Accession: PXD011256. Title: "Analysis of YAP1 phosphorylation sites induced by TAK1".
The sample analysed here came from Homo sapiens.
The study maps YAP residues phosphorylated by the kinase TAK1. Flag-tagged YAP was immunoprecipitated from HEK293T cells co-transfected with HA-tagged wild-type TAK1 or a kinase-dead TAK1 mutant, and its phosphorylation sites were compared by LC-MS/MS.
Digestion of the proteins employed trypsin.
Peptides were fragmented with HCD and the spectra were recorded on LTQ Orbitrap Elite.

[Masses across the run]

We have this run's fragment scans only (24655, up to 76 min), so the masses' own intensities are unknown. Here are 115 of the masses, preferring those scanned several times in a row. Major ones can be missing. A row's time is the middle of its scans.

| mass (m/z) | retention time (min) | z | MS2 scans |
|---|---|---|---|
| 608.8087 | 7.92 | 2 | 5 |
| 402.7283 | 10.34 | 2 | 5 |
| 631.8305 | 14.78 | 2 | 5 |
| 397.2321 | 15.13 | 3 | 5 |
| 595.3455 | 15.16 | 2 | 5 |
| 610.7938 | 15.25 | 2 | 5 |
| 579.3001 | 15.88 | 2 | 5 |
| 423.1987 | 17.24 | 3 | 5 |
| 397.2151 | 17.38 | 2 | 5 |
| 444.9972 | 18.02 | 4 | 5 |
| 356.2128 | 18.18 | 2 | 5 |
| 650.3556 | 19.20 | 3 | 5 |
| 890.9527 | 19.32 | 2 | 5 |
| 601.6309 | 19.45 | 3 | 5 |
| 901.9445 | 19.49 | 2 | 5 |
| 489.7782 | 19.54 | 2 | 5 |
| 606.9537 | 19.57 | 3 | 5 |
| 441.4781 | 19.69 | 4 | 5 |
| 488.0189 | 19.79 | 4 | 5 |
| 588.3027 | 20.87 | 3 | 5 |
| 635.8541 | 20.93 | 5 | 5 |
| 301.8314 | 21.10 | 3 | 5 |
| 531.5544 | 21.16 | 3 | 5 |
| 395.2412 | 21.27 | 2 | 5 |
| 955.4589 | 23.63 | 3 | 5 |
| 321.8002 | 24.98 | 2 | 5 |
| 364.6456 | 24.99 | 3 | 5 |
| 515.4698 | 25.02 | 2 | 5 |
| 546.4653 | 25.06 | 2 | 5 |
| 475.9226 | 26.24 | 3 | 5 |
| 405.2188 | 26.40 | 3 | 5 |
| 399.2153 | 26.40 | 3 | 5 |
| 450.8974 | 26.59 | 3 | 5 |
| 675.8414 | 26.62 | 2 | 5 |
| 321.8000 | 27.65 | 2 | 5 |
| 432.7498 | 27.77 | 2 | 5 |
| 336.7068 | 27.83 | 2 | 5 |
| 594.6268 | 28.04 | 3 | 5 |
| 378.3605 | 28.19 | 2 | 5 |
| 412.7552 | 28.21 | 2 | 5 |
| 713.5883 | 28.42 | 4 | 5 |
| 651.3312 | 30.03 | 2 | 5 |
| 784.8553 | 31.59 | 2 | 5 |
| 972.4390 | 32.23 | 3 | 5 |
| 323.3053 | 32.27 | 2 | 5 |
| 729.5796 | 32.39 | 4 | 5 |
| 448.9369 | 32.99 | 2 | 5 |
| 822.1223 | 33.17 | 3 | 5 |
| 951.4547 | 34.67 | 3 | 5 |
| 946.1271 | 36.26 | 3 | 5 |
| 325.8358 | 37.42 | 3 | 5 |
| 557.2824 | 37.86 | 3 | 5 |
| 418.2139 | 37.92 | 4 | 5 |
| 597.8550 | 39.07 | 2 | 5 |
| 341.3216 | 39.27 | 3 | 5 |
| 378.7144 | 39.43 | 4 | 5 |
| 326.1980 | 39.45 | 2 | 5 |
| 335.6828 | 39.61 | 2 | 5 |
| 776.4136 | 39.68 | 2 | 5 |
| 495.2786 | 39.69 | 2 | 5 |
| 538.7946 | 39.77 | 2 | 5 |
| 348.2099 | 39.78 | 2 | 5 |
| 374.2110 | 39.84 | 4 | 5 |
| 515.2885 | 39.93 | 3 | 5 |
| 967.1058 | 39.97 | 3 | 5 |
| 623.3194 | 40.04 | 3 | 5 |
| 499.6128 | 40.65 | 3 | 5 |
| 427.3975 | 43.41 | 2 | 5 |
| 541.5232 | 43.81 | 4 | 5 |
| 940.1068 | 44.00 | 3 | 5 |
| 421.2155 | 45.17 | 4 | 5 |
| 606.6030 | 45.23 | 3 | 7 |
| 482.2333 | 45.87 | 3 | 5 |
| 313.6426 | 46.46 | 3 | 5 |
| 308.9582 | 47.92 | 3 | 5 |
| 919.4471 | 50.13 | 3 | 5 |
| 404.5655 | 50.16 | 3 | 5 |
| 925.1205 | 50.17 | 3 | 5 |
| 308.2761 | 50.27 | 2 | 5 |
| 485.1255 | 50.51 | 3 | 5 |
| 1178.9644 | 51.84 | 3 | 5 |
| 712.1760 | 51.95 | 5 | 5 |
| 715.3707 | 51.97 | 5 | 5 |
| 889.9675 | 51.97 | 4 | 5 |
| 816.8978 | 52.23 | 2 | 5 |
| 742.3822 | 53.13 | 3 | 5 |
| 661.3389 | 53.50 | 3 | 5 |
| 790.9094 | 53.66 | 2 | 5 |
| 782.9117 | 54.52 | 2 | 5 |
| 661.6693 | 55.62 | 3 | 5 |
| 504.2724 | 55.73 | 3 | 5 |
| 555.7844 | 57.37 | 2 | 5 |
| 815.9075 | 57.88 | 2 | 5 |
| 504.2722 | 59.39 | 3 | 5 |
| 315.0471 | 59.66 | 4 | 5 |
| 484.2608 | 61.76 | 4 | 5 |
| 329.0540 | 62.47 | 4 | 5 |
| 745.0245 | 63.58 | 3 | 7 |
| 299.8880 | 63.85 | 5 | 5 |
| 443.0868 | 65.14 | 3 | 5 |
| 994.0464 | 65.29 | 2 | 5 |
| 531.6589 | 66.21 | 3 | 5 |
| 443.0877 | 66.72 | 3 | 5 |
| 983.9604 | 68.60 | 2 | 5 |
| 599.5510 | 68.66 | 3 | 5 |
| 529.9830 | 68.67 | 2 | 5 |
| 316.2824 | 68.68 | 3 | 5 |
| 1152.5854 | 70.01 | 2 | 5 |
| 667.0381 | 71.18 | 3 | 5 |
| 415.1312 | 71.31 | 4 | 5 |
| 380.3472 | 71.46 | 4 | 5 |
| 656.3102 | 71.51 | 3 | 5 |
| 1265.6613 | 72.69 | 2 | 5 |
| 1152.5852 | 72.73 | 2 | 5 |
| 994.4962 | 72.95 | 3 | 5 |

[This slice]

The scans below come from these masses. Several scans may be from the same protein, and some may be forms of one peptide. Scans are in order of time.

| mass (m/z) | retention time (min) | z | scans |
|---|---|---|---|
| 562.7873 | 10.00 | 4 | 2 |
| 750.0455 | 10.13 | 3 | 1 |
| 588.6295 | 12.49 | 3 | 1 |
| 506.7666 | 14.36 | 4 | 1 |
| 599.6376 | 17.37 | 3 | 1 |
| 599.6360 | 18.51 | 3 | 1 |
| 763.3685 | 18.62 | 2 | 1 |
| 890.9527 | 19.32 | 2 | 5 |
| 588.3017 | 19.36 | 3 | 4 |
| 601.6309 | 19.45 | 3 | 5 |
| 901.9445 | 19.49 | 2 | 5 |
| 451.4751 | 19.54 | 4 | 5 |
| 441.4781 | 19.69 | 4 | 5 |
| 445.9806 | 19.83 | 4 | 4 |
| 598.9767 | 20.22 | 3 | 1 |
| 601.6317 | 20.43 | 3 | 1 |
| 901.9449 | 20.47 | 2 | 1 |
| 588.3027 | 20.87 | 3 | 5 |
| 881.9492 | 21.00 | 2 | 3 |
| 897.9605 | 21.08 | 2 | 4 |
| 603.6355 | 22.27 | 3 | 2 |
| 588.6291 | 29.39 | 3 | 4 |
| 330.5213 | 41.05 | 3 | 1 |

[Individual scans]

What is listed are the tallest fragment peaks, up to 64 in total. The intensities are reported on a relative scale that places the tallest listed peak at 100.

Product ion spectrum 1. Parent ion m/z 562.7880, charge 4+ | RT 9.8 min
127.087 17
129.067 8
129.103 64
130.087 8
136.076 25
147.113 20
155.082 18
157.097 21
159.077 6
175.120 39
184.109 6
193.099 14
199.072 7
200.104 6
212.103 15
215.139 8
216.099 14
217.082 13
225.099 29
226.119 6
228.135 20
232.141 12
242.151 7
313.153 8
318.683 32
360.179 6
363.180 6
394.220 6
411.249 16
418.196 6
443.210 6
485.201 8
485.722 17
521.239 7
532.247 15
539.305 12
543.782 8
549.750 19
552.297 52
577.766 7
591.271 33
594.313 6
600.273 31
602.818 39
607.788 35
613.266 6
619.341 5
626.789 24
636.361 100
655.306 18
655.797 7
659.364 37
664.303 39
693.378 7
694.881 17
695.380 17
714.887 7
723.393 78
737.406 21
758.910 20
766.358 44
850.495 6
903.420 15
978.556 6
Fragment annotation: y1 +R at 175.120; y3 +HV at 411.249; y4 +Q at 539.305; y5 +P at 636.361; y5(2+) at 318.683; y6 +T at 737.406; y7 +L at 850.495; y9 +GA at 978.556; y18(3+) at 594.313; b2 +SH at 225.099; b9(2+) at 485.722; b10(2+) +A at 521.239; b11(2+) +G at 549.750; b12(2+) +T at 600.273; b14(2+) +AG at 664.303; b14(3+) at 443.210; y3-NH3 at 394.220; y5-NH3 at 619.341; b12-H2O(2+) at 591.271; b13-H2O(2+) at 626.789; b14-H2O(2+) at 655.306; b14-NH3(2+) at 655.797; internal AGA at 200.104; internal GAL at 242.151; internal PQH at 363.180
Sequence: SHSRQASTDAGTAGALTPQHVR (high)
Protein: Transcriptional coactivator YAP1 (YAP1, P46937)

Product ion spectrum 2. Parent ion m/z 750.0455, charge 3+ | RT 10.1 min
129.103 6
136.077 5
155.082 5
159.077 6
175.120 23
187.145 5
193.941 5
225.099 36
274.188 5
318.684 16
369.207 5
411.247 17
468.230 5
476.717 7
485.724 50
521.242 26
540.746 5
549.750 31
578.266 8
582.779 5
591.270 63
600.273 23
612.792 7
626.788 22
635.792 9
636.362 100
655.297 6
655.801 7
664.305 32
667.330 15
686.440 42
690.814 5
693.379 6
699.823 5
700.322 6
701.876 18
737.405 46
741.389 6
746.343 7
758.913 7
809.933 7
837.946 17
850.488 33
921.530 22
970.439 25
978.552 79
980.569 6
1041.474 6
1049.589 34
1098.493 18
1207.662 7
The same neutral mass as scan 1, at another charge and at about the same time. Recurring here: that scan's b14(2+), y1, y3, y5, y5(2+), y6, y7 and y9.
Fragment annotation: y1 +R at 175.120; y2 +V at 274.188; y3 +H at 411.247; y5 +PQ at 636.362; y5(2+) at 318.684; y6 +T at 737.405; y6(2+) at 369.207; y7 +L at 850.488; y8 +A at 921.530; y9 +G at 978.552; y10 +A at 1049.589; y12 +GT at 1207.662; b2 +SH at 225.099; b4 +SR at 468.230; b6 +QA at 667.330; b9 +STD at 970.439; b9(2+) at 485.724; b10 +A at 1041.474; b10(2+) at 521.242; b11 +G at 1098.493; b11(2+) at 549.750; b12(2+) +T at 600.273; b13(2+) +A at 635.792; b14(2+) +G at 664.305; b15(2+) +A at 699.823; b9-H2O(2+) at 476.717; b11-H2O(2+) at 540.746; b12-H2O(2+) at 591.270; b13-H2O(2+) at 626.788; b14-H2O(2+) at 655.297; b15-H2O(2+) at 690.814; internal AS at 159.077; b14-H2O(2+) isotope at 655.801; b15(2+) isotope at 700.322
Sequence: SHSRQASTDAGTAGALTPQHVR (high)
Protein: Transcriptional coactivator YAP1 (YAP1, P46937)

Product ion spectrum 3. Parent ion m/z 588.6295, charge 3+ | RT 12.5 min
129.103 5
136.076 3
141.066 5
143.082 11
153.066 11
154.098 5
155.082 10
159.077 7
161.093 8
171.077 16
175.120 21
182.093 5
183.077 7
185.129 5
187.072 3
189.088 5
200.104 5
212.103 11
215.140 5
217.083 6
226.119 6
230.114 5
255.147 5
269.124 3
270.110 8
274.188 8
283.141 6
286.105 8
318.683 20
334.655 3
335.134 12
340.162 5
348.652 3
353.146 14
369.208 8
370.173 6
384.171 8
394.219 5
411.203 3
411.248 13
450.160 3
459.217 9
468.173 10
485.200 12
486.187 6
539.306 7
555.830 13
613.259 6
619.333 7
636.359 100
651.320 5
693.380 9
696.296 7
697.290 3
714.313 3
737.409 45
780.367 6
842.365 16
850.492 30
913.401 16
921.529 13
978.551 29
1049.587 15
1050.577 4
Relative to scan 2, the neutral mass is about 484.25 Da lighter. Recurring here: scan 2's y5, y5(2+), y6, y6(2+), y7, y8, y9 and y10. Moved by the same mass: scan 2's b6 to 183.077 (b2 here), b9 to 486.187 (b5 here).
Fragment annotation: y1 +R at 175.120; y2 +V at 274.188; y3 +H at 411.248; y4 +Q at 539.306; y5 +P at 636.359; y5(2+) at 318.683; y6 +T at 737.409; y6(2+) at 369.208; y7 +L at 850.492; y8 +A at 921.529; y9 +G at 978.551; y10 +A at 1049.587; b2 +(pyro)-QA at 183.077; b3 +S at 270.110; b5 +TD at 486.187; y3-NH3 at 394.219; y5-NH3 at 619.333; b4-H2O at 353.146; b5-H2O at 468.173; a2 at 155.082; internal AS-H2O at 141.066; internal AS at 159.077; internal ST-CO at 161.093; internal ST-H2O at 171.077; internal AL at 185.129; internal DA at 187.072; internal ST at 189.088; internal AGA at 200.104; internal AGT-H2O at 212.103; internal LT at 215.140; internal TD at 217.083; internal PQ at 226.119; internal AGT at 230.114
Sequence: (pyro)-QASTDAGTAGALTPQHVR (high)
Protein: Transcriptional coactivator YAP1 (YAP1, P46937)

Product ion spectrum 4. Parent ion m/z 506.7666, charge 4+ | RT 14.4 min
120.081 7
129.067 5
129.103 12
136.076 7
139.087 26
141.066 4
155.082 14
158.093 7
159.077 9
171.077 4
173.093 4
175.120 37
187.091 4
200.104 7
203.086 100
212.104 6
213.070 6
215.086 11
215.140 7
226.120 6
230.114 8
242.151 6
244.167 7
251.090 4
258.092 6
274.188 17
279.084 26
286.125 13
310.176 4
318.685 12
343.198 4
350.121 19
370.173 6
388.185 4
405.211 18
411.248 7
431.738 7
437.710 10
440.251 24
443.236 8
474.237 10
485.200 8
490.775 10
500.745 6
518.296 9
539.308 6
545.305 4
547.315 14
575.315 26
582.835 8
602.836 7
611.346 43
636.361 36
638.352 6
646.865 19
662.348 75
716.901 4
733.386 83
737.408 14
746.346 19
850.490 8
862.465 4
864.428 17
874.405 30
Compared with scan 2, the neutral mass is about 224.08 Da lighter. The peaks in common include scan 2's y1, y2, y3, y5, y5(2+), y6 and y7. Moved by the same mass, divided by the ion's charge: that scan's b9 to 746.346 (b7 here), b11 to 874.405 (b9 here), b11(2+) to 437.710 (b9(2+) here).
Fragment annotation: y1 +R at 175.120; y2 +V at 274.188; y3 +H at 411.248; y4 +Q at 539.308; y5 +P at 636.361; y5(2+) at 318.685; y6 +T at 737.408; y7 +L at 850.490; b4 at 443.236; b7 +STD at 746.346; b9 +AG at 874.405; b9(2+) at 437.710; y1-NH3 at 158.093; internal AGA at 200.104; internal AGT-H2O at 212.104; internal AGT at 230.114; internal GAL at 242.151; internal GALT at 343.198; internal QAST at 388.185; internal LTPQ at 440.251
Sequence: SRQASTDAGTAGALTPQHVR (fairly high)
Protein: Transcriptional coactivator YAP1 (YAP1, P46937)

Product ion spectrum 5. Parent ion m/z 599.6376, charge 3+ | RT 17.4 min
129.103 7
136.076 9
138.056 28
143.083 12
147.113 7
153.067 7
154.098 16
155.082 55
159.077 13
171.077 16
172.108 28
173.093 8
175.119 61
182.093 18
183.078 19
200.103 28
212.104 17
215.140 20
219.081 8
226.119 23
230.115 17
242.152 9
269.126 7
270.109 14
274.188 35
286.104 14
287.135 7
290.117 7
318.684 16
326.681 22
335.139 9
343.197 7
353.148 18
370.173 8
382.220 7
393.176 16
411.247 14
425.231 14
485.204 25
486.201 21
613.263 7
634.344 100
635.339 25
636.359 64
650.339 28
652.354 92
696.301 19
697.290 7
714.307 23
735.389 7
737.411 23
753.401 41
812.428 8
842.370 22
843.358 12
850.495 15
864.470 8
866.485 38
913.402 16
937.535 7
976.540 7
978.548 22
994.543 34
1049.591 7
Against scan 3, the neutral mass is about 33.02 Da heavier. The peaks in common include that scan's y1, y2 and y3.
Fragment annotation: y1 +R at 175.119; y2 +V at 274.188; y3 +H at 411.247; y5 +P(ox)Q at 652.354; y5(2+) at 326.681; y6 +T at 753.401; y7 +L at 866.485; y9 +GA at 994.543; b2 +QA at 200.103; b3 +S at 287.135; y6-H2O at 735.389; y7-NH3(2+) at 425.231; y9-H2O at 976.540; b2-H2O at 182.093; b2-NH3 at 183.078; b3-H2O at 269.126; b3-NH3 at 270.109; b4-H2O at 370.173; b5-H2O at 485.204; b7-H2O at 613.263; b8-H2O at 714.307; b10-H2O at 842.370; b10-NH3 at 843.358; b11-H2O at 913.402; a2 at 172.108; internal TA-H2O at 155.082; internal AS at 159.077; internal TA at 173.093; internal AGT-H2O at 212.104; internal LT at 215.140; internal AGT at 230.115; internal GAL at 242.152; internal GALT at 343.197
Sequence: QASTDAGTAGALTP(ox)QHVR (low); QASTDAGTAGALTPQH(ox)VR (very low)
Protein: Transcriptional coactivator YAP1 (YAP1, P46937), if the peptide is right

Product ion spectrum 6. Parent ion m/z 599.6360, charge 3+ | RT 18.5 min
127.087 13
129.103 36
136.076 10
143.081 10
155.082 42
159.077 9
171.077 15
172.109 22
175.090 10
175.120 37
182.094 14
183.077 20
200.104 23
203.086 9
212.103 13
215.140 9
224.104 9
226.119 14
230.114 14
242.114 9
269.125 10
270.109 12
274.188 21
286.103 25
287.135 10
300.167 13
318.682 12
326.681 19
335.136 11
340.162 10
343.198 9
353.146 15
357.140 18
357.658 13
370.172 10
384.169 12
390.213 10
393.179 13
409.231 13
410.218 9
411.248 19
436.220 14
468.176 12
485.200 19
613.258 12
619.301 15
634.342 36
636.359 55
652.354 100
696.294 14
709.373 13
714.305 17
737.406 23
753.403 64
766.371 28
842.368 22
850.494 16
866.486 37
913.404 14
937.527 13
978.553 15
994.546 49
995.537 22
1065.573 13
Fragment annotation: y1 +R at 175.120; y2 +V at 274.188; y5 +PQH(ox) at 652.354; y5(2+) at 326.681; y6 +T at 753.403; y7 +L at 866.486; y8 +A at 937.527; y9 +G at 994.546; b2 +QA at 200.104; b3 +S at 287.135; y3-H2O at 409.231; y3-NH3 at 410.218; b2-H2O at 182.094; b2-NH3 at 183.077; b3-H2O at 269.125; b3-NH3 at 270.109; b4-H2O at 370.172; b5-H2O at 485.200; b7-H2O at 613.258; b8-H2O at 714.305; b10-H2O at 842.368; b11-H2O at 913.404; a2 at 172.109; internal AS at 159.077; internal AGT-H2O at 212.103; internal LT at 215.140; internal PQ at 226.119; internal AGT at 230.114; internal GALT at 343.198
Sequence: QASTDAGTAGALTPQH(ox)VR (low); QASTDAGTAGALTP(ox)QHVR (very low)
Protein: Transcriptional coactivator YAP1 (YAP1, P46937), if the peptide is right

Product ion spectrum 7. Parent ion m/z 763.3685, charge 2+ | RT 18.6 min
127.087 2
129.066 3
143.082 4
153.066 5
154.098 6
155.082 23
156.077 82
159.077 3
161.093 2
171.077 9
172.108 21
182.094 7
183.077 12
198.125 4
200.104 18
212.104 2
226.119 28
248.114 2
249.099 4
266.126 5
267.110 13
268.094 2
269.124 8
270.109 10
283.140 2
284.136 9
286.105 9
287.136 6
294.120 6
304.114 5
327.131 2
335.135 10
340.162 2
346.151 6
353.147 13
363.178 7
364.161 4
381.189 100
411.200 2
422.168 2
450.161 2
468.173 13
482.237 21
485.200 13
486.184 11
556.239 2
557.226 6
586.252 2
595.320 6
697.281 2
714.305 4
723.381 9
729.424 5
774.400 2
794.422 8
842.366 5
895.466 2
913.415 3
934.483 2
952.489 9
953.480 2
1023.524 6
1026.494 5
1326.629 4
Fragment annotation: y1 +H at 156.077; y2 +Q at 284.136; y3 +P at 381.189; y4 +T at 482.237; y5 +L at 595.320; y7 +GA at 723.381; y8 +A at 794.422; y9 +T at 895.466; y10 +G at 952.489; y11 +A at 1023.524; y14 +STD at 1326.629; b2 +QA at 200.104; b3 +S at 287.136; y2-H2O at 266.126; y2-NH3 at 267.110; y3-H2O at 363.178; y3-NH3 at 364.161; y10-H2O at 934.483; b2-H2O at 182.094; b2-NH3 at 183.077; b3-H2O at 269.124; b3-NH3 at 270.109; b5-H2O at 485.200; b5-NH3 at 486.184; b6-H2O at 556.239; b6-NH3 at 557.226; b8-H2O at 714.305; b10-H2O at 842.366; b12-H2O at 1026.494; a2 at 172.108; internal AG at 129.066; internal AS at 159.077; internal PQ-CO at 198.125; internal PQ at 226.119; internal STD-H2O at 286.105; internal STD at 304.114
Sequence: QASTDAGTAGALTPQH (high)
Protein: Transcriptional coactivator YAP1 (YAP1, P46937)

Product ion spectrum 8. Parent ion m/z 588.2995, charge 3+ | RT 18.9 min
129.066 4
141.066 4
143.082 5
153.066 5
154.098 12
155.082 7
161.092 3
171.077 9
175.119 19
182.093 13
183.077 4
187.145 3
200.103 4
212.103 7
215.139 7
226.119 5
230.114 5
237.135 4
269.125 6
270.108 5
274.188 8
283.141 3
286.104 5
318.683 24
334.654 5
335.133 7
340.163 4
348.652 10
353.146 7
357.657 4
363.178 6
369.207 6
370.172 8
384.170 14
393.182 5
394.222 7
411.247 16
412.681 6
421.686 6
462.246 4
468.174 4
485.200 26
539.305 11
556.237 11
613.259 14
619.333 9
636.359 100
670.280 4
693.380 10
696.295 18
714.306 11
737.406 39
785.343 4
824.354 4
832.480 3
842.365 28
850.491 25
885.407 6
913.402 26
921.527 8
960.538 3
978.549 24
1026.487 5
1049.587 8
Relative to scan 3, the neutral mass is about 0.99 Da lighter. Recurring here: that scan's y5, y5(2+), y6, y6(2+), y7, y8, y9 and y10. Moved by the same mass: scan 3's b5 to 485.200.
Fragment annotation: y1 +R at 175.119; y2 +V at 274.188; y3 +H at 411.247; y4 +Q at 539.305; y5 +P at 636.359; y5(2+) at 318.683; y6 +T at 737.406; y6(2+) at 369.207; y7 +L at 850.491; y8 +A at 921.527; y9 +G at 978.549; y10 +A at 1049.587; b2 +QA at 200.103; b4 +ST(-h2o) at 370.172; b5 +D at 485.200; b6 +A at 556.237; b7 +G at 613.259; b8 +T at 714.306; b9 +A at 785.343; b10 +G at 842.365; b11 +A at 913.402; b12 +L at 1026.487; y3-NH3 at 394.222; y5-NH3 at 619.333; y7-H2O at 832.480; y9-H2O at 960.538; b2-H2O at 182.093; b2-NH3 at 183.077; b3-H2O at 269.125; b3-NH3 at 270.108; b4-NH3 at 353.146; b5-NH3 at 468.174; b8-H2O at 696.295; b10-H2O at 824.354; a11 at 885.407; internal AG at 129.066; internal ST(-h2o)-CO at 143.082; internal ST(-h2o)-H2O at 153.066; internal ST(-h2o) at 171.077; internal LT-CO at 187.145; internal AGT-H2O at 212.103; internal LT at 215.139; internal PQ at 226.119; internal AGT at 230.114; internal HV at 237.135; internal ST(-h2o)D at 286.104; internal PQH at 363.178; internal PQHV at 462.246
Sequence: QAST(-h2o)DAGTAGALTPQHVR (low); QASTD(-h2o)AGTAGALTPQHVR (very low); QASTDAGT(-h2o)AGALTPQHVR (very low); QAS(-h2o)TDAGTAGALTPQHVR (very low)
Protein: Transcriptional coactivator YAP1 (YAP1, P46937)

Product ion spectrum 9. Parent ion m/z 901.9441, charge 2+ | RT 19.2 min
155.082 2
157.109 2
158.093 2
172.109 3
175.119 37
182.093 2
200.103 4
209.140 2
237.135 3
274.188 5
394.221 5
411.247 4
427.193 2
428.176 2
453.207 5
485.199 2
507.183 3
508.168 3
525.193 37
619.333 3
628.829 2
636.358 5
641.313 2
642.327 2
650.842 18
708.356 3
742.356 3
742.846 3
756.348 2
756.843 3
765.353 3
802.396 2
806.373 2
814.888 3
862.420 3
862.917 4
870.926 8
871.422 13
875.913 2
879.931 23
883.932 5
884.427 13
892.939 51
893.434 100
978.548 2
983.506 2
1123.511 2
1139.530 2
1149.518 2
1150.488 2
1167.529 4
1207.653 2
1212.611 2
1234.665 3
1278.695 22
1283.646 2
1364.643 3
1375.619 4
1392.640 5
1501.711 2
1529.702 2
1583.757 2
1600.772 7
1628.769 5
Compared with scan 3, the neutral mass is about 39.01 Da heavier. The peaks in common include that scan's y1, y2, y3, y5 and y9. Shifted by that mass: scan 3's b5 to 525.193.
Fragment annotation: y1 +R at 175.119; y2 +V at 274.188; y3 +H at 411.247; y5 +PQ at 636.358; y9 at 978.548; y12 +GTA at 1207.653; y13 +A at 1278.695; y14(2+) +D(na) at 708.356; y16(2+) +ST at 802.396; b2 +QA at 200.103; b5 +STD(na) at 525.193; b13 at 1167.529; b15 +PQ at 1392.640; b16 +H at 1529.702; b16(2+) at 765.353; b17 +V at 1628.769; b17(2+) at 814.888; y1-H2O at 157.109; y1-NH3 at 158.093; y3-NH3 at 394.221; y5-NH3 at 619.333; b2-H2O at 182.093; b5-H2O at 507.183; b5-NH3 at 508.168; b13-H2O at 1149.518; b15-NH3 at 1375.619; b16-H2O(2+) at 756.348; b16-NH3(2+) at 756.843; b17-NH3(2+) at 806.373; a2 at 172.109; a13 at 1139.530; a15 at 1364.643; a16 at 1501.711; a17 at 1600.772; precursor-H2O(2+) at 892.939; precursor-NH3(2+) at 893.434; internal HV-CO at 209.140; internal HV at 237.135
Sequence: QASTDAGTAGALTPQHVR with a sodium ion in place of a proton (+21.982 Da) (unlocalised) (fairly high)
Protein: Transcriptional coactivator YAP1 (YAP1, P46937)

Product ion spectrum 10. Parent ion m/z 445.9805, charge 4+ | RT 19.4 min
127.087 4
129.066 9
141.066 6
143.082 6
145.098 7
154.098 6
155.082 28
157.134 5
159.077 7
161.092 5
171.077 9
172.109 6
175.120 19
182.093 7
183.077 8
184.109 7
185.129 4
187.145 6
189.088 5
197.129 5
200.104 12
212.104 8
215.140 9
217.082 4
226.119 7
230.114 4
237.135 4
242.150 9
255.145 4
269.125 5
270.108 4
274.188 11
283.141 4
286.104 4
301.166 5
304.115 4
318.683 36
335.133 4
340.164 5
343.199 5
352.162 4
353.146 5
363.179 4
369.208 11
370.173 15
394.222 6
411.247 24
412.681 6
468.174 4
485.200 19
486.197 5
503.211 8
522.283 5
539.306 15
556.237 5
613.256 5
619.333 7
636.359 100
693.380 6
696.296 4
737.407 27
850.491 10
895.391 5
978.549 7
Compared with scan 3, the neutral mass is about 17.03 Da heavier. The peaks in common include scan 3's y3, y4, y5, y5(2+), y6, y6(2+), y7 and y9. Moved by the same mass: that scan's b2 to 200.104, b5 to 503.211.
Fragment annotation: y1 +R at 175.120; y2 +V at 274.188; y3 +H at 411.247; y4 +Q at 539.306; y5 +P at 636.359; y5(2+) at 318.683; y6 +T at 737.407; y6(2+) at 369.208; y7 +L at 850.491; y9 +GA at 978.549; b2 +QA at 200.104; b5 +STD at 503.211; y3-NH3 at 394.222; y4-NH3 at 522.283; y5-NH3 at 619.333; b2-H2O at 182.093; b2-NH3 at 183.077; b3-H2O at 269.125; b3-NH3 at 270.108; b4-H2O at 370.173; b5-H2O at 485.200; b6-H2O at 556.237; b7-H2O at 613.256; a2 at 172.109; internal AG at 129.066; internal AS-H2O at 141.066; internal AL-CO at 157.134; internal AS at 159.077; internal ST-CO at 161.092; internal ST-H2O at 171.077; internal AL at 185.129; internal LT-CO at 187.145; internal ST at 189.088; internal LT-H2O at 197.129; internal AGT-H2O at 212.104; internal LT at 215.140; internal TD at 217.082; internal PQ at 226.119; internal AGT at 230.114; internal HV at 237.135; internal GAL at 242.150; internal STD-H2O at 286.104; internal STD at 304.115; internal GALT at 343.199; internal PQH at 363.179
Sequence: QASTDAGTAGALTPQHVR (high)
Protein: Transcriptional coactivator YAP1 (YAP1, P46937)

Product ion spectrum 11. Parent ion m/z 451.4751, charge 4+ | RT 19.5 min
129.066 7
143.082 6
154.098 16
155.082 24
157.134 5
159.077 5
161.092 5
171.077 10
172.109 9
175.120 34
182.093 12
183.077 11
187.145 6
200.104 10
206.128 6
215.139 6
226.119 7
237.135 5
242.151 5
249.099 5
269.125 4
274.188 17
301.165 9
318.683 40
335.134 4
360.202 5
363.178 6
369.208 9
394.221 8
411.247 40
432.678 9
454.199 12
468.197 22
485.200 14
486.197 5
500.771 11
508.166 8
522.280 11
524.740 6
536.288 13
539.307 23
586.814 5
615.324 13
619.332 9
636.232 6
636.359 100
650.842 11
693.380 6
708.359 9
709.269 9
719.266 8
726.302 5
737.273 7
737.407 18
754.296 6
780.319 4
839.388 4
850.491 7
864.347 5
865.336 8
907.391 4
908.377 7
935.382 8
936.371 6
Same neutral mass and time as scan 9, whose b2, y2, y3, y5 and y14(2+) are here too. So this is probably the same peptide, though this scan can't settle it alone.
Fragment annotation: none
Sequence: no peptide assigned

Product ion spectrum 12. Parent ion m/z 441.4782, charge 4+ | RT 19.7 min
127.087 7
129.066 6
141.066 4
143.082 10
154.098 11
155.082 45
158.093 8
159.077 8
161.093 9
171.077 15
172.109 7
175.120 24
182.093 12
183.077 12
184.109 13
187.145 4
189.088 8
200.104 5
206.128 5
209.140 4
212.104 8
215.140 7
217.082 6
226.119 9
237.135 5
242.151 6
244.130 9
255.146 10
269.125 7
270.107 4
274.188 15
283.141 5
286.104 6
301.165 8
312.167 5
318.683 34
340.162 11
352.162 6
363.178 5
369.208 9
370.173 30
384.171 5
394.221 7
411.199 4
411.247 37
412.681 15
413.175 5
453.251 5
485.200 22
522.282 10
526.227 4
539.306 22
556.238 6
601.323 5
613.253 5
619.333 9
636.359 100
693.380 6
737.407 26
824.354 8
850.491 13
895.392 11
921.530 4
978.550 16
Fragment annotation: y1 +R at 175.120; y2 +V at 274.188; y3 +H at 411.247; y3(2+) at 206.128; y4 +Q at 539.306; y5 +P at 636.359; y5(2+) at 318.683; y6 +T at 737.407; y6(2+) at 369.208; y7 +L at 850.491; y8 +A at 921.530; y9 +G at 978.550; b2 +QA at 200.104; y1-NH3 at 158.093; y3-NH3 at 394.221; y4-NH3 at 522.282; y5-NH3 at 619.333; b2-H2O at 182.093; b2-NH3 at 183.077; b3-H2O at 269.125; b3-NH3 at 270.107; b4-H2O at 370.173; b5-H2O at 485.200; b6-H2O at 556.238; b10-H2O at 824.354; b11-H2O at 895.392; a2 at 172.109; internal T(-h2o)A-CO at 127.087; internal AG at 129.066; internal GT(-h2o) at 141.066; internal T(-h2o)A at 155.082; internal AS at 159.077; internal ST-CO at 161.093; internal ST-H2O at 171.077; internal LT-CO at 187.145; internal ST at 189.088; internal HV-CO at 209.140; internal AGT(-h2o) at 212.104; internal LT at 215.140; internal TD at 217.082; internal PQ at 226.119; internal HV at 237.135; internal GAL at 242.151; internal AGT(-h2o)A at 283.141; internal PQH at 363.178
Sequence: QASTDAGT(-h2o)AGALTPQHVR (very low); QAST(-h2o)DAGTAGALTPQHVR (very low); QASTD(-h2o)AGTAGALTPQHVR (very low); QAS(-h2o)TDAGTAGALTPQHVR (very low)
Protein: Transcriptional coactivator YAP1 (YAP1, P46937)

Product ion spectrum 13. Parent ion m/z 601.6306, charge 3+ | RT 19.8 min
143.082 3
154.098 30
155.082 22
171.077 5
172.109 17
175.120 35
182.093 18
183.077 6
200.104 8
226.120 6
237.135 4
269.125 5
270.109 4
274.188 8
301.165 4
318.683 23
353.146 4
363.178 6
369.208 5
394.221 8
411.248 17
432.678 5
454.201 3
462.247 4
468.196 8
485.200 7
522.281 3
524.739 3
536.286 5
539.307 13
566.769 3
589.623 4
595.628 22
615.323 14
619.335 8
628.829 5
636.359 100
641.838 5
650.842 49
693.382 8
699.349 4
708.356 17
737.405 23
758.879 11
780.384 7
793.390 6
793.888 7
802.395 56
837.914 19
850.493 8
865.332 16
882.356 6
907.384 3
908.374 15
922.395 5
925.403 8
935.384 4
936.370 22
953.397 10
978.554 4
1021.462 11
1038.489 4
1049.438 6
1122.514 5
The same neutral mass and time as scan 9, whose b2, y2, y3, y5, y9, y14(2+) and y16(2+) recur. So this is probably the same peptide, although on its own this scan gives no match.
Fragment annotation: none
Sequence: no confident match

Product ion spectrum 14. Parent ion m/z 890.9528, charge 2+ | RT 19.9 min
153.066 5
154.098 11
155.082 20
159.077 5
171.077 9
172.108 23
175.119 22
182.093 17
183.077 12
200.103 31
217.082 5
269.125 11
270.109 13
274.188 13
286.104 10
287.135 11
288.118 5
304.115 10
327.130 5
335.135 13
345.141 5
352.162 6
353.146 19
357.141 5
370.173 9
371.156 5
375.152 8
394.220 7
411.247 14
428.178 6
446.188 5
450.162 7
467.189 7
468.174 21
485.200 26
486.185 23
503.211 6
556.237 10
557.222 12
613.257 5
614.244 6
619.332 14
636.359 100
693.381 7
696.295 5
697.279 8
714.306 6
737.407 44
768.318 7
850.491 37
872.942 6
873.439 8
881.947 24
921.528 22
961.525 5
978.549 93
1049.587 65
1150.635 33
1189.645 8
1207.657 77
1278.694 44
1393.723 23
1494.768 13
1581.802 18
The same neutral mass as scan 10, at another charge. The peaks in common include scan 10's b5, y1, y2, y3, y5, y6, y7 and y9.
Fragment annotation: y1 +R at 175.119; y2 +V at 274.188; y3 +H at 411.247; y5 +PQ at 636.359; y6 +T at 737.407; y7 +L at 850.491; y8 +A at 921.528; y9 +G at 978.549; y10 +A at 1049.587; y11 +T at 1150.635; y12 +G at 1207.657; y13 +A at 1278.694; y14 +D at 1393.723; y15 +T at 1494.768; y16 +S at 1581.802; b2 +QA at 200.103; b3 +S at 287.135; b5 +TD at 503.211; y3-NH3 at 394.220; y5-NH3 at 619.332; y9-NH3 at 961.525; y12-H2O at 1189.645; b2-H2O at 182.093; b2-NH3 at 183.077; b3-H2O at 269.125; b3-NH3 at 270.109; b4-H2O at 370.173; b4-NH3 at 371.156; b5-H2O at 485.200; b5-NH3 at 486.185; b6-H2O at 556.237; b6-NH3 at 557.222; b7-H2O at 613.257; b7-NH3 at 614.244; b8-H2O at 714.306; a2 at 172.108; precursor-H2O(2+) at 881.947; internal AS at 159.077; internal TD at 217.082; internal STD-H2O at 286.104; internal TDA at 288.118; internal STD at 304.115; internal TDAG at 345.141; internal ASTD at 375.152
Sequence: QASTDAGTAGALTPQHVR (high)
Protein: Transcriptional coactivator YAP1 (YAP1, P46937)

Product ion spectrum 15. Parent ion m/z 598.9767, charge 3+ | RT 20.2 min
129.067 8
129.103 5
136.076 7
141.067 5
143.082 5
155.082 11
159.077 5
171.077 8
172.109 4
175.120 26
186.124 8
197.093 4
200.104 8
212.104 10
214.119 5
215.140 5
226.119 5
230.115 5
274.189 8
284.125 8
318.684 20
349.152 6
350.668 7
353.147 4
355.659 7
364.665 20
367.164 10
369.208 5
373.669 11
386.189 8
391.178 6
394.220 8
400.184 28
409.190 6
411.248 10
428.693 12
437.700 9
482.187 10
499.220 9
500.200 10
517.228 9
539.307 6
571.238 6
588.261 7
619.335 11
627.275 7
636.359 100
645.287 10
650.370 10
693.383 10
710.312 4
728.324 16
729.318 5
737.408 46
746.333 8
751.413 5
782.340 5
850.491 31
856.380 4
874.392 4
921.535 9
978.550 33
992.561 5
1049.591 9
Fragment annotation: none
Sequence: none found

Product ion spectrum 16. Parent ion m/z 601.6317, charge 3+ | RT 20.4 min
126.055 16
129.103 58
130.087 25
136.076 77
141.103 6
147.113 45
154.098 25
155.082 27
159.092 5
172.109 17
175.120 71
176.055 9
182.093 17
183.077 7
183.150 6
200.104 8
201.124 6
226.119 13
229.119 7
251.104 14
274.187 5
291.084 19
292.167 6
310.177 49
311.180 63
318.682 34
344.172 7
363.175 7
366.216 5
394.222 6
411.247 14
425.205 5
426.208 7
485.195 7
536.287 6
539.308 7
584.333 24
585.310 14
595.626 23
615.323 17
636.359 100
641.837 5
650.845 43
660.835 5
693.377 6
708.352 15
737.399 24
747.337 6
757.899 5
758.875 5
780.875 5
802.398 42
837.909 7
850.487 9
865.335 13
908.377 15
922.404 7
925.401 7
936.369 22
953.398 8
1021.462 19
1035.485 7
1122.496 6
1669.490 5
Fragment annotation: none
Sequence: no confident match

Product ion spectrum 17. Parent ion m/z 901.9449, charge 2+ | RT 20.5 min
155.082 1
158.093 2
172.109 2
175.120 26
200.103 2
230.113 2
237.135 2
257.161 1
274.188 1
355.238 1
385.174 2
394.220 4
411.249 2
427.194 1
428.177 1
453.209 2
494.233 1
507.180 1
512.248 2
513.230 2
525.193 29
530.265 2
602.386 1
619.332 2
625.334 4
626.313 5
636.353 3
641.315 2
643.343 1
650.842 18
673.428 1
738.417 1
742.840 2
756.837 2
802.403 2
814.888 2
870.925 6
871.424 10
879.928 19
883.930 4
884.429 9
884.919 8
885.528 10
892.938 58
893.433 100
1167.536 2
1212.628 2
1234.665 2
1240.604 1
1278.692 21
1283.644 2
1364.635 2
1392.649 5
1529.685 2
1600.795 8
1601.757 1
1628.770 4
Fragment annotation: y1 +R at 175.120; y2 +V at 274.188; y3 +H at 411.249; y5 +PQ at 636.353; y13 at 1278.692; y16(2+) +STD(na) at 802.403; b2 +QA at 200.103; b5 +STD(na) at 525.193; b13 at 1167.536; b15 +PQ at 1392.649; b16 +H at 1529.685; b17 +V at 1628.770; b17(2+) at 814.888; y1-NH3 at 158.093; y2-NH3 at 257.161; y3-NH3 at 394.220; y5-NH3 at 619.332; b5-H2O at 507.180; b16-NH3(2+) at 756.837; a2 at 172.109; precursor-H2O(2+) at 892.938; precursor-NH3(2+) at 893.433; internal AGT at 230.113; internal HV at 237.135
Sequence: QASTDAGTAGALTPQHVR + a sodium ion in place of a proton (+21.982 Da) (site open) (low)
Protein: Transcriptional coactivator YAP1 (YAP1, P46937), if the peptide is right

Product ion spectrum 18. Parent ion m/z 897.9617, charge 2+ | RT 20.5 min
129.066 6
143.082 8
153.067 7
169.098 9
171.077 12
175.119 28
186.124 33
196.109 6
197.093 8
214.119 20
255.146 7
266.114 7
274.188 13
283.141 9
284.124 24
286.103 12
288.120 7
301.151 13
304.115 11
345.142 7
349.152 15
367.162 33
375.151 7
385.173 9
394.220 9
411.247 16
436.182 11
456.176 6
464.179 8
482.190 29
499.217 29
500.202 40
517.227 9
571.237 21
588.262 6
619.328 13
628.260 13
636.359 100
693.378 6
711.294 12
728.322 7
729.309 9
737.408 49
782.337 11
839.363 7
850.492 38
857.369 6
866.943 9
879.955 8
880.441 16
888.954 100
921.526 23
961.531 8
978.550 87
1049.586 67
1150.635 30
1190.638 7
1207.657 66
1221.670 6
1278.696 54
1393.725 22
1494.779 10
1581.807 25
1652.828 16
Fragment annotation: none
Sequence: no confident match

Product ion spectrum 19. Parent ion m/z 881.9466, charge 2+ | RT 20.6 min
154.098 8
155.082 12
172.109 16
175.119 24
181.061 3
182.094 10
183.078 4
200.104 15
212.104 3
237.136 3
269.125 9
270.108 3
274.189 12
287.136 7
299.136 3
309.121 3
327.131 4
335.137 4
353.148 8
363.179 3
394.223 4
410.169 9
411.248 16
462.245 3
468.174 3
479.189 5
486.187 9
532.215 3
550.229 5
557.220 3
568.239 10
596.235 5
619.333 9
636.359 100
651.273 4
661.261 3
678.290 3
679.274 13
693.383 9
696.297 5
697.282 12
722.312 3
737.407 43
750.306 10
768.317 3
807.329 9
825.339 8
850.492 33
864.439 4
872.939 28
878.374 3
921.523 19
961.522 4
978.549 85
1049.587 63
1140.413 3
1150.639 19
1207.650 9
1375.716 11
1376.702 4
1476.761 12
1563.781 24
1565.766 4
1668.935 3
Compared with scan 14, the neutral mass is about 18.01 Da lighter. Shared peaks include that scan's y5, y6, y7, y8, y9, y10, y11 and y12. Moved by the same mass: that scan's y15 to 1476.761, y16 to 1563.781.
Fragment annotation: y1 +R at 175.119; y2 +V at 274.189; y3 +H at 411.248; y5 +PQ at 636.359; y6 +T at 737.407; y7 +L at 850.492; y8 +A at 921.523; y9 +G at 978.549; y10 +A at 1049.587; y11 +T at 1150.639; y12 +G at 1207.650; y15 +T(-h2o)DA at 1476.761; y16 +S at 1563.781; b2 +QA at 200.104; b3 +S at 287.136; y3-NH3 at 394.223; y5-NH3 at 619.333; y9-NH3 at 961.522; y14-H2O at 1375.716; y14-NH3 at 1376.702; b2-H2O at 182.094; b2-NH3 at 183.078; b3-H2O at 269.125; b3-NH3 at 270.108; b4-NH3 at 353.148; b5-NH3 at 468.174; b7-NH3 at 596.235; b8-H2O at 696.297; b8-NH3 at 697.282; b9-NH3 at 768.317; b10-NH3 at 825.339; a2 at 172.109; precursor-H2O(2+) at 872.939; internal HV at 237.136; internal T(-h2o)DAG at 327.131; internal PQH at 363.179; internal PQHV at 462.245
Sequence: QAST(-h2o)DAGTAGALTPQHVR (medium); QASTD(-h2o)AGTAGALTPQHVR (very low)
Protein: Transcriptional coactivator YAP1 (YAP1, P46937)

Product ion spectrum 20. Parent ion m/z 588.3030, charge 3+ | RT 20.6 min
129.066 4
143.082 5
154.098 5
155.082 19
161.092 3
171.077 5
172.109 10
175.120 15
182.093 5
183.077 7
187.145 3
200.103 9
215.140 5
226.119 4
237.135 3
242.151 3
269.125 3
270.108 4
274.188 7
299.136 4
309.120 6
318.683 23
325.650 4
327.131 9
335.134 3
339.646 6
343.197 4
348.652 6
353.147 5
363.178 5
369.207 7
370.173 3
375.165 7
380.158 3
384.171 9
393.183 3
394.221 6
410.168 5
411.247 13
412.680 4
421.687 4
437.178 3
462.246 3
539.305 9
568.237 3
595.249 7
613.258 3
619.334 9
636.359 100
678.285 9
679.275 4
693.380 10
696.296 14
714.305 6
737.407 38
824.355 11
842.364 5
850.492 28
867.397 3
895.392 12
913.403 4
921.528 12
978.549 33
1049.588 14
Relative to scan 14, this peptide measures about 18.00 Da lighter. Shared peaks include that scan's y2, y3, y5, y6, y7, y8, y9 and y10.
Fragment annotation: y1 +R at 175.120; y2 +V at 274.188; y3 +H at 411.247; y4 +Q at 539.305; y5 +P at 636.359; y5(2+) at 318.683; y6 +T at 737.407; y6(2+) at 369.207; y7 +L at 850.492; y8 +A at 921.528; y9 +G at 978.549; y10 +A at 1049.588; b2 +QA at 200.103; b4 +ST(-h2o) at 370.173; b7 +DAG at 613.258; b8 +T at 714.305; b10 +AG at 842.364; b11 +A at 913.403; y3-NH3 at 394.221; y5-NH3 at 619.334; b2-H2O at 182.093; b2-NH3 at 183.077; b3-H2O at 269.125; b3-NH3 at 270.108; b4-NH3 at 353.147; b7-H2O at 595.249; b8-H2O at 696.296; b10-H2O at 824.355; b11-H2O at 895.392; a2 at 172.109; internal AG at 129.066; internal ST(-h2o)-CO at 143.082; internal ST(-h2o) at 171.077; internal LT-CO at 187.145; internal LT at 215.140; internal PQ at 226.119; internal HV at 237.135; internal GAL at 242.151; internal T(-h2o)DAG at 327.131; internal GALT at 343.197; internal PQH at 363.178; internal PQHV at 462.246
Sequence: QAST(-h2o)DAGTAGALTPQHVR (medium); QASTD(-h2o)AGTAGALTPQHVR (very low); QAS(-h2o)TDAGTAGALTPQHVR (very low)
Protein: Transcriptional coactivator YAP1 (YAP1, P46937)

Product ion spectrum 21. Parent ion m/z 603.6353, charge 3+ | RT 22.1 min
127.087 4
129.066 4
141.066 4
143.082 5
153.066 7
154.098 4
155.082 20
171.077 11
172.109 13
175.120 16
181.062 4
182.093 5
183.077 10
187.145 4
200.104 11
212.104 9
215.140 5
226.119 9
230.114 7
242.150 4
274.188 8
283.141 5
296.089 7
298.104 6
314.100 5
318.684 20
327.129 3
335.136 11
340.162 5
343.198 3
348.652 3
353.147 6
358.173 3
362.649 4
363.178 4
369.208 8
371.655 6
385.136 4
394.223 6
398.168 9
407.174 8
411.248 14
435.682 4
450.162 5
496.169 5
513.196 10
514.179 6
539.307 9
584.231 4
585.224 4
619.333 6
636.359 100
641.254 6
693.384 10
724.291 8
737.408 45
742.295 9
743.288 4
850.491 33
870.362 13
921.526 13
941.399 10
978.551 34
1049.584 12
Against scan 10, this peptide measures about 27.99 Da heavier. Shared peaks include scan 10's y3, y4, y5, y5(2+), y6, y6(2+), y7 and y9.
Fragment annotation: y1 +R at 175.120; y2 +V at 274.188; y3 +H at 411.248; y4 +Q at 539.307; y5 +P at 636.359; y5(2+) at 318.684; y6 +T at 737.408; y6(2+) at 369.208; y7 +L at 850.491; y8 +A at 921.526; y9 +G at 978.551; y10 +A at 1049.584; b2 +QA at 200.104; y3-NH3 at 394.223; y5-NH3 at 619.333; b2-H2O at 182.093; b2-NH3 at 183.077; b3-NH3 at 298.104; b4-H2O at 398.168; b5-H2O at 513.196; b5-NH3 at 514.179; b6-H2O at 584.231; b7-H2O at 641.254; b8-H2O at 742.295; b8-NH3 at 743.288; b10-H2O at 870.362; b11-H2O at 941.399; a2 at 172.109; internal AG at 129.066; internal LT-CO at 187.145; internal AGT-H2O at 212.104; internal LT at 215.140; internal PQ at 226.119; internal AGT at 230.114; internal GAL at 242.150; internal GALT at 343.198; internal PQH at 363.178
Sequence: QAS(fo)TDAGTAGALTPQHVR (fairly high)
Protein: Transcriptional coactivator YAP1 (YAP1, P46937)

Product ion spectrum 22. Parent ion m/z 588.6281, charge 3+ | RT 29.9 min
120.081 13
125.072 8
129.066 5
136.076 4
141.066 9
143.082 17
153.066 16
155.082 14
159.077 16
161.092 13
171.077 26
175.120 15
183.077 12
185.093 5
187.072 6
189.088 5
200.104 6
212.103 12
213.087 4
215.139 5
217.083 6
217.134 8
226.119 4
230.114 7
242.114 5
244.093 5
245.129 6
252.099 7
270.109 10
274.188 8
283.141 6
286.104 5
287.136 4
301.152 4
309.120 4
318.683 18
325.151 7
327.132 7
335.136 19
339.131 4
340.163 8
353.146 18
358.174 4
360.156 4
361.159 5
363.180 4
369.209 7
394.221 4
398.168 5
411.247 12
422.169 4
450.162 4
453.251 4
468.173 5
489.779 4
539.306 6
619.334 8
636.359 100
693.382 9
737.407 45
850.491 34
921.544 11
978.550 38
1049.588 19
Same precursor as scan 3, but 17 min later. The peaks in common include scan 3's y4, y5, y5(2+), y6, y6(2+), y7, y9 and y10.
Fragment annotation: y1 +R at 175.120; y2 +V at 274.188; y3 +H at 411.247; y4 +Q at 539.306; y5 +P at 636.359; y5(2+) at 318.683; y6 +T at 737.407; y6(2+) at 369.209; y7 +L at 850.491; y9 +GA at 978.550; y9(2+) at 489.779; y10 +A at 1049.588; b2 +(pyro)-QA at 183.077; b3 +S at 270.109; y3-NH3 at 394.221; y5-NH3 at 619.334; b3-H2O at 252.099; b4-H2O at 353.146; b5-H2O at 468.173; a2 at 155.082; a3 at 242.114; internal AG at 129.066; internal AS-H2O at 141.066; internal AS at 159.077; internal ST-CO at 161.092; internal ST-H2O at 171.077; internal DA at 187.072; internal ST at 189.088; internal AGA at 200.104; internal AGT-H2O at 212.103; internal LT at 215.139; internal TD at 217.083; internal PQ at 226.119; internal AGT at 230.114; internal DAG at 244.093; internal GTAG at 287.136; internal AGTA at 301.152; internal PQH at 363.180
Sequence: (pyro)-QASTDAGTAGALTPQHVR (high)
Protein: Transcriptional coactivator YAP1 (YAP1, P46937)

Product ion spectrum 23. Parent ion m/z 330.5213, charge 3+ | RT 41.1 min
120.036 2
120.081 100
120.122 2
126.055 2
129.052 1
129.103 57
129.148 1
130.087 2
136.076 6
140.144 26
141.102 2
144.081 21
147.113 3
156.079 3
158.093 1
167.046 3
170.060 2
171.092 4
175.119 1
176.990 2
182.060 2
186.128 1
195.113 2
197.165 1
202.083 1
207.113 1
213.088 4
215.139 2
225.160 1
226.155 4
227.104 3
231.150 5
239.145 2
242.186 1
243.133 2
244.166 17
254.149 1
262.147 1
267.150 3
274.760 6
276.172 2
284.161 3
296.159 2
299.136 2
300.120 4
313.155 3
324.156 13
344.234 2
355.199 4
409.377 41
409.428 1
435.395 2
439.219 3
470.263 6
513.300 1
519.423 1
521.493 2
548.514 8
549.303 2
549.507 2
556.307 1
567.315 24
Fragment annotation: y1 +K at 147.113; y2 +P at 244.166; y4 +PE at 470.263; y5 +P at 567.315; y5(2+) at 284.161; y1-H2O at 129.103; y1-NH3 at 130.087; y2-H2O at 226.155; y3-H2O at 355.199; y5-H2O at 549.303; a2 at 267.150; internal PPE at 324.156; Imm-F at 120.081
Sequence: FFKPPEPK (high)
Protein: Transcriptional coactivator YAP1 (YAP1, P46937)

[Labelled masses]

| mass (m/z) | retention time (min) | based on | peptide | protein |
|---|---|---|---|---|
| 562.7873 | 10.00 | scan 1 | SHSRQASTDAGTAGALTPQHVR | YAP1 |
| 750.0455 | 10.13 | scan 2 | SHSRQASTDAGTAGALTPQHVR | YAP1 |
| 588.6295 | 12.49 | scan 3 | (pyro)-QASTDAGTAGALTPQHVR | YAP1 |
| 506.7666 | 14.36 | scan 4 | SRQASTDAGTAGALTPQHVR | YAP1 |
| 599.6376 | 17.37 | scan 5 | QASTDAGTAGALTP(ox)QHVR (uncertain) | YAP1, if the peptide is right |
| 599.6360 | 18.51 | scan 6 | QASTDAGTAGALTPQH(ox)VR (only a guess) | YAP1, if the peptide is right |
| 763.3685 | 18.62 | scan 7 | QASTDAGTAGALTPQH | YAP1 |
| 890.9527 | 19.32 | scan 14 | QASTDAGTAGALTPQHVR | YAP1 |
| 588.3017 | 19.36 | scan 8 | QAST(-h2o)DAGTAGALTPQHVR (site uncertain) | YAP1 |
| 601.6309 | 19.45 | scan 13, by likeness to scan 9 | QASTDAGTAGALTPQHVR, carrying a sodium ion in place of a proton (+21.982 Da) at an undetermined site | YAP1 |
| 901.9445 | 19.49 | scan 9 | QASTDAGTAGALTPQHVR plus a sodium ion in place of a proton (+21.982 Da), site not determined | YAP1 |
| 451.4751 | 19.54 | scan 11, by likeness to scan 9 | QASTDAGTAGALTPQHVR, carrying a sodium ion in place of a proton (+21.982 Da) at an undetermined site | YAP1 |
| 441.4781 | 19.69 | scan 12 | QASTDAGT(-h2o)AGALTPQHVR (site uncertain) | YAP1 |
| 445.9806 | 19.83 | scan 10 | QASTDAGTAGALTPQHVR | YAP1 |
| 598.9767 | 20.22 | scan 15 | unknown | - |
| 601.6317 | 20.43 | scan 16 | unknown | - |
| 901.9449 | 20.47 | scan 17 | QASTDAGTAGALTPQHVR, carrying a sodium ion in place of a proton (+21.982 Da) at an undetermined site (only a guess) | YAP1, if the peptide is right |
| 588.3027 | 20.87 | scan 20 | QAST(-h2o)DAGTAGALTPQHVR (site uncertain) | YAP1 |
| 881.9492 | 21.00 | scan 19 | QAST(-h2o)DAGTAGALTPQHVR (site uncertain) | YAP1 |
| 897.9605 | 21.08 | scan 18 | unknown | - |
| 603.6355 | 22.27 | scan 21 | QAS(fo)TDAGTAGALTPQHVR | YAP1 |
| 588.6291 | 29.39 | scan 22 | (pyro)-QASTDAGTAGALTPQHVR | YAP1 |
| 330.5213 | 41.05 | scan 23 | FFKPPEPK | YAP1 |

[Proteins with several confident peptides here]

- Scans 1, 2, 3, 4, 7, 8, 9, 10, 12, 14, 19, 20, 21, 22 and 23: 5 peptides of Transcriptional coactivator YAP1 (YAP1, P46937). These scans cover residues 95-124 of its 504 residues. Scans 5, 6 and 17 may belong here too.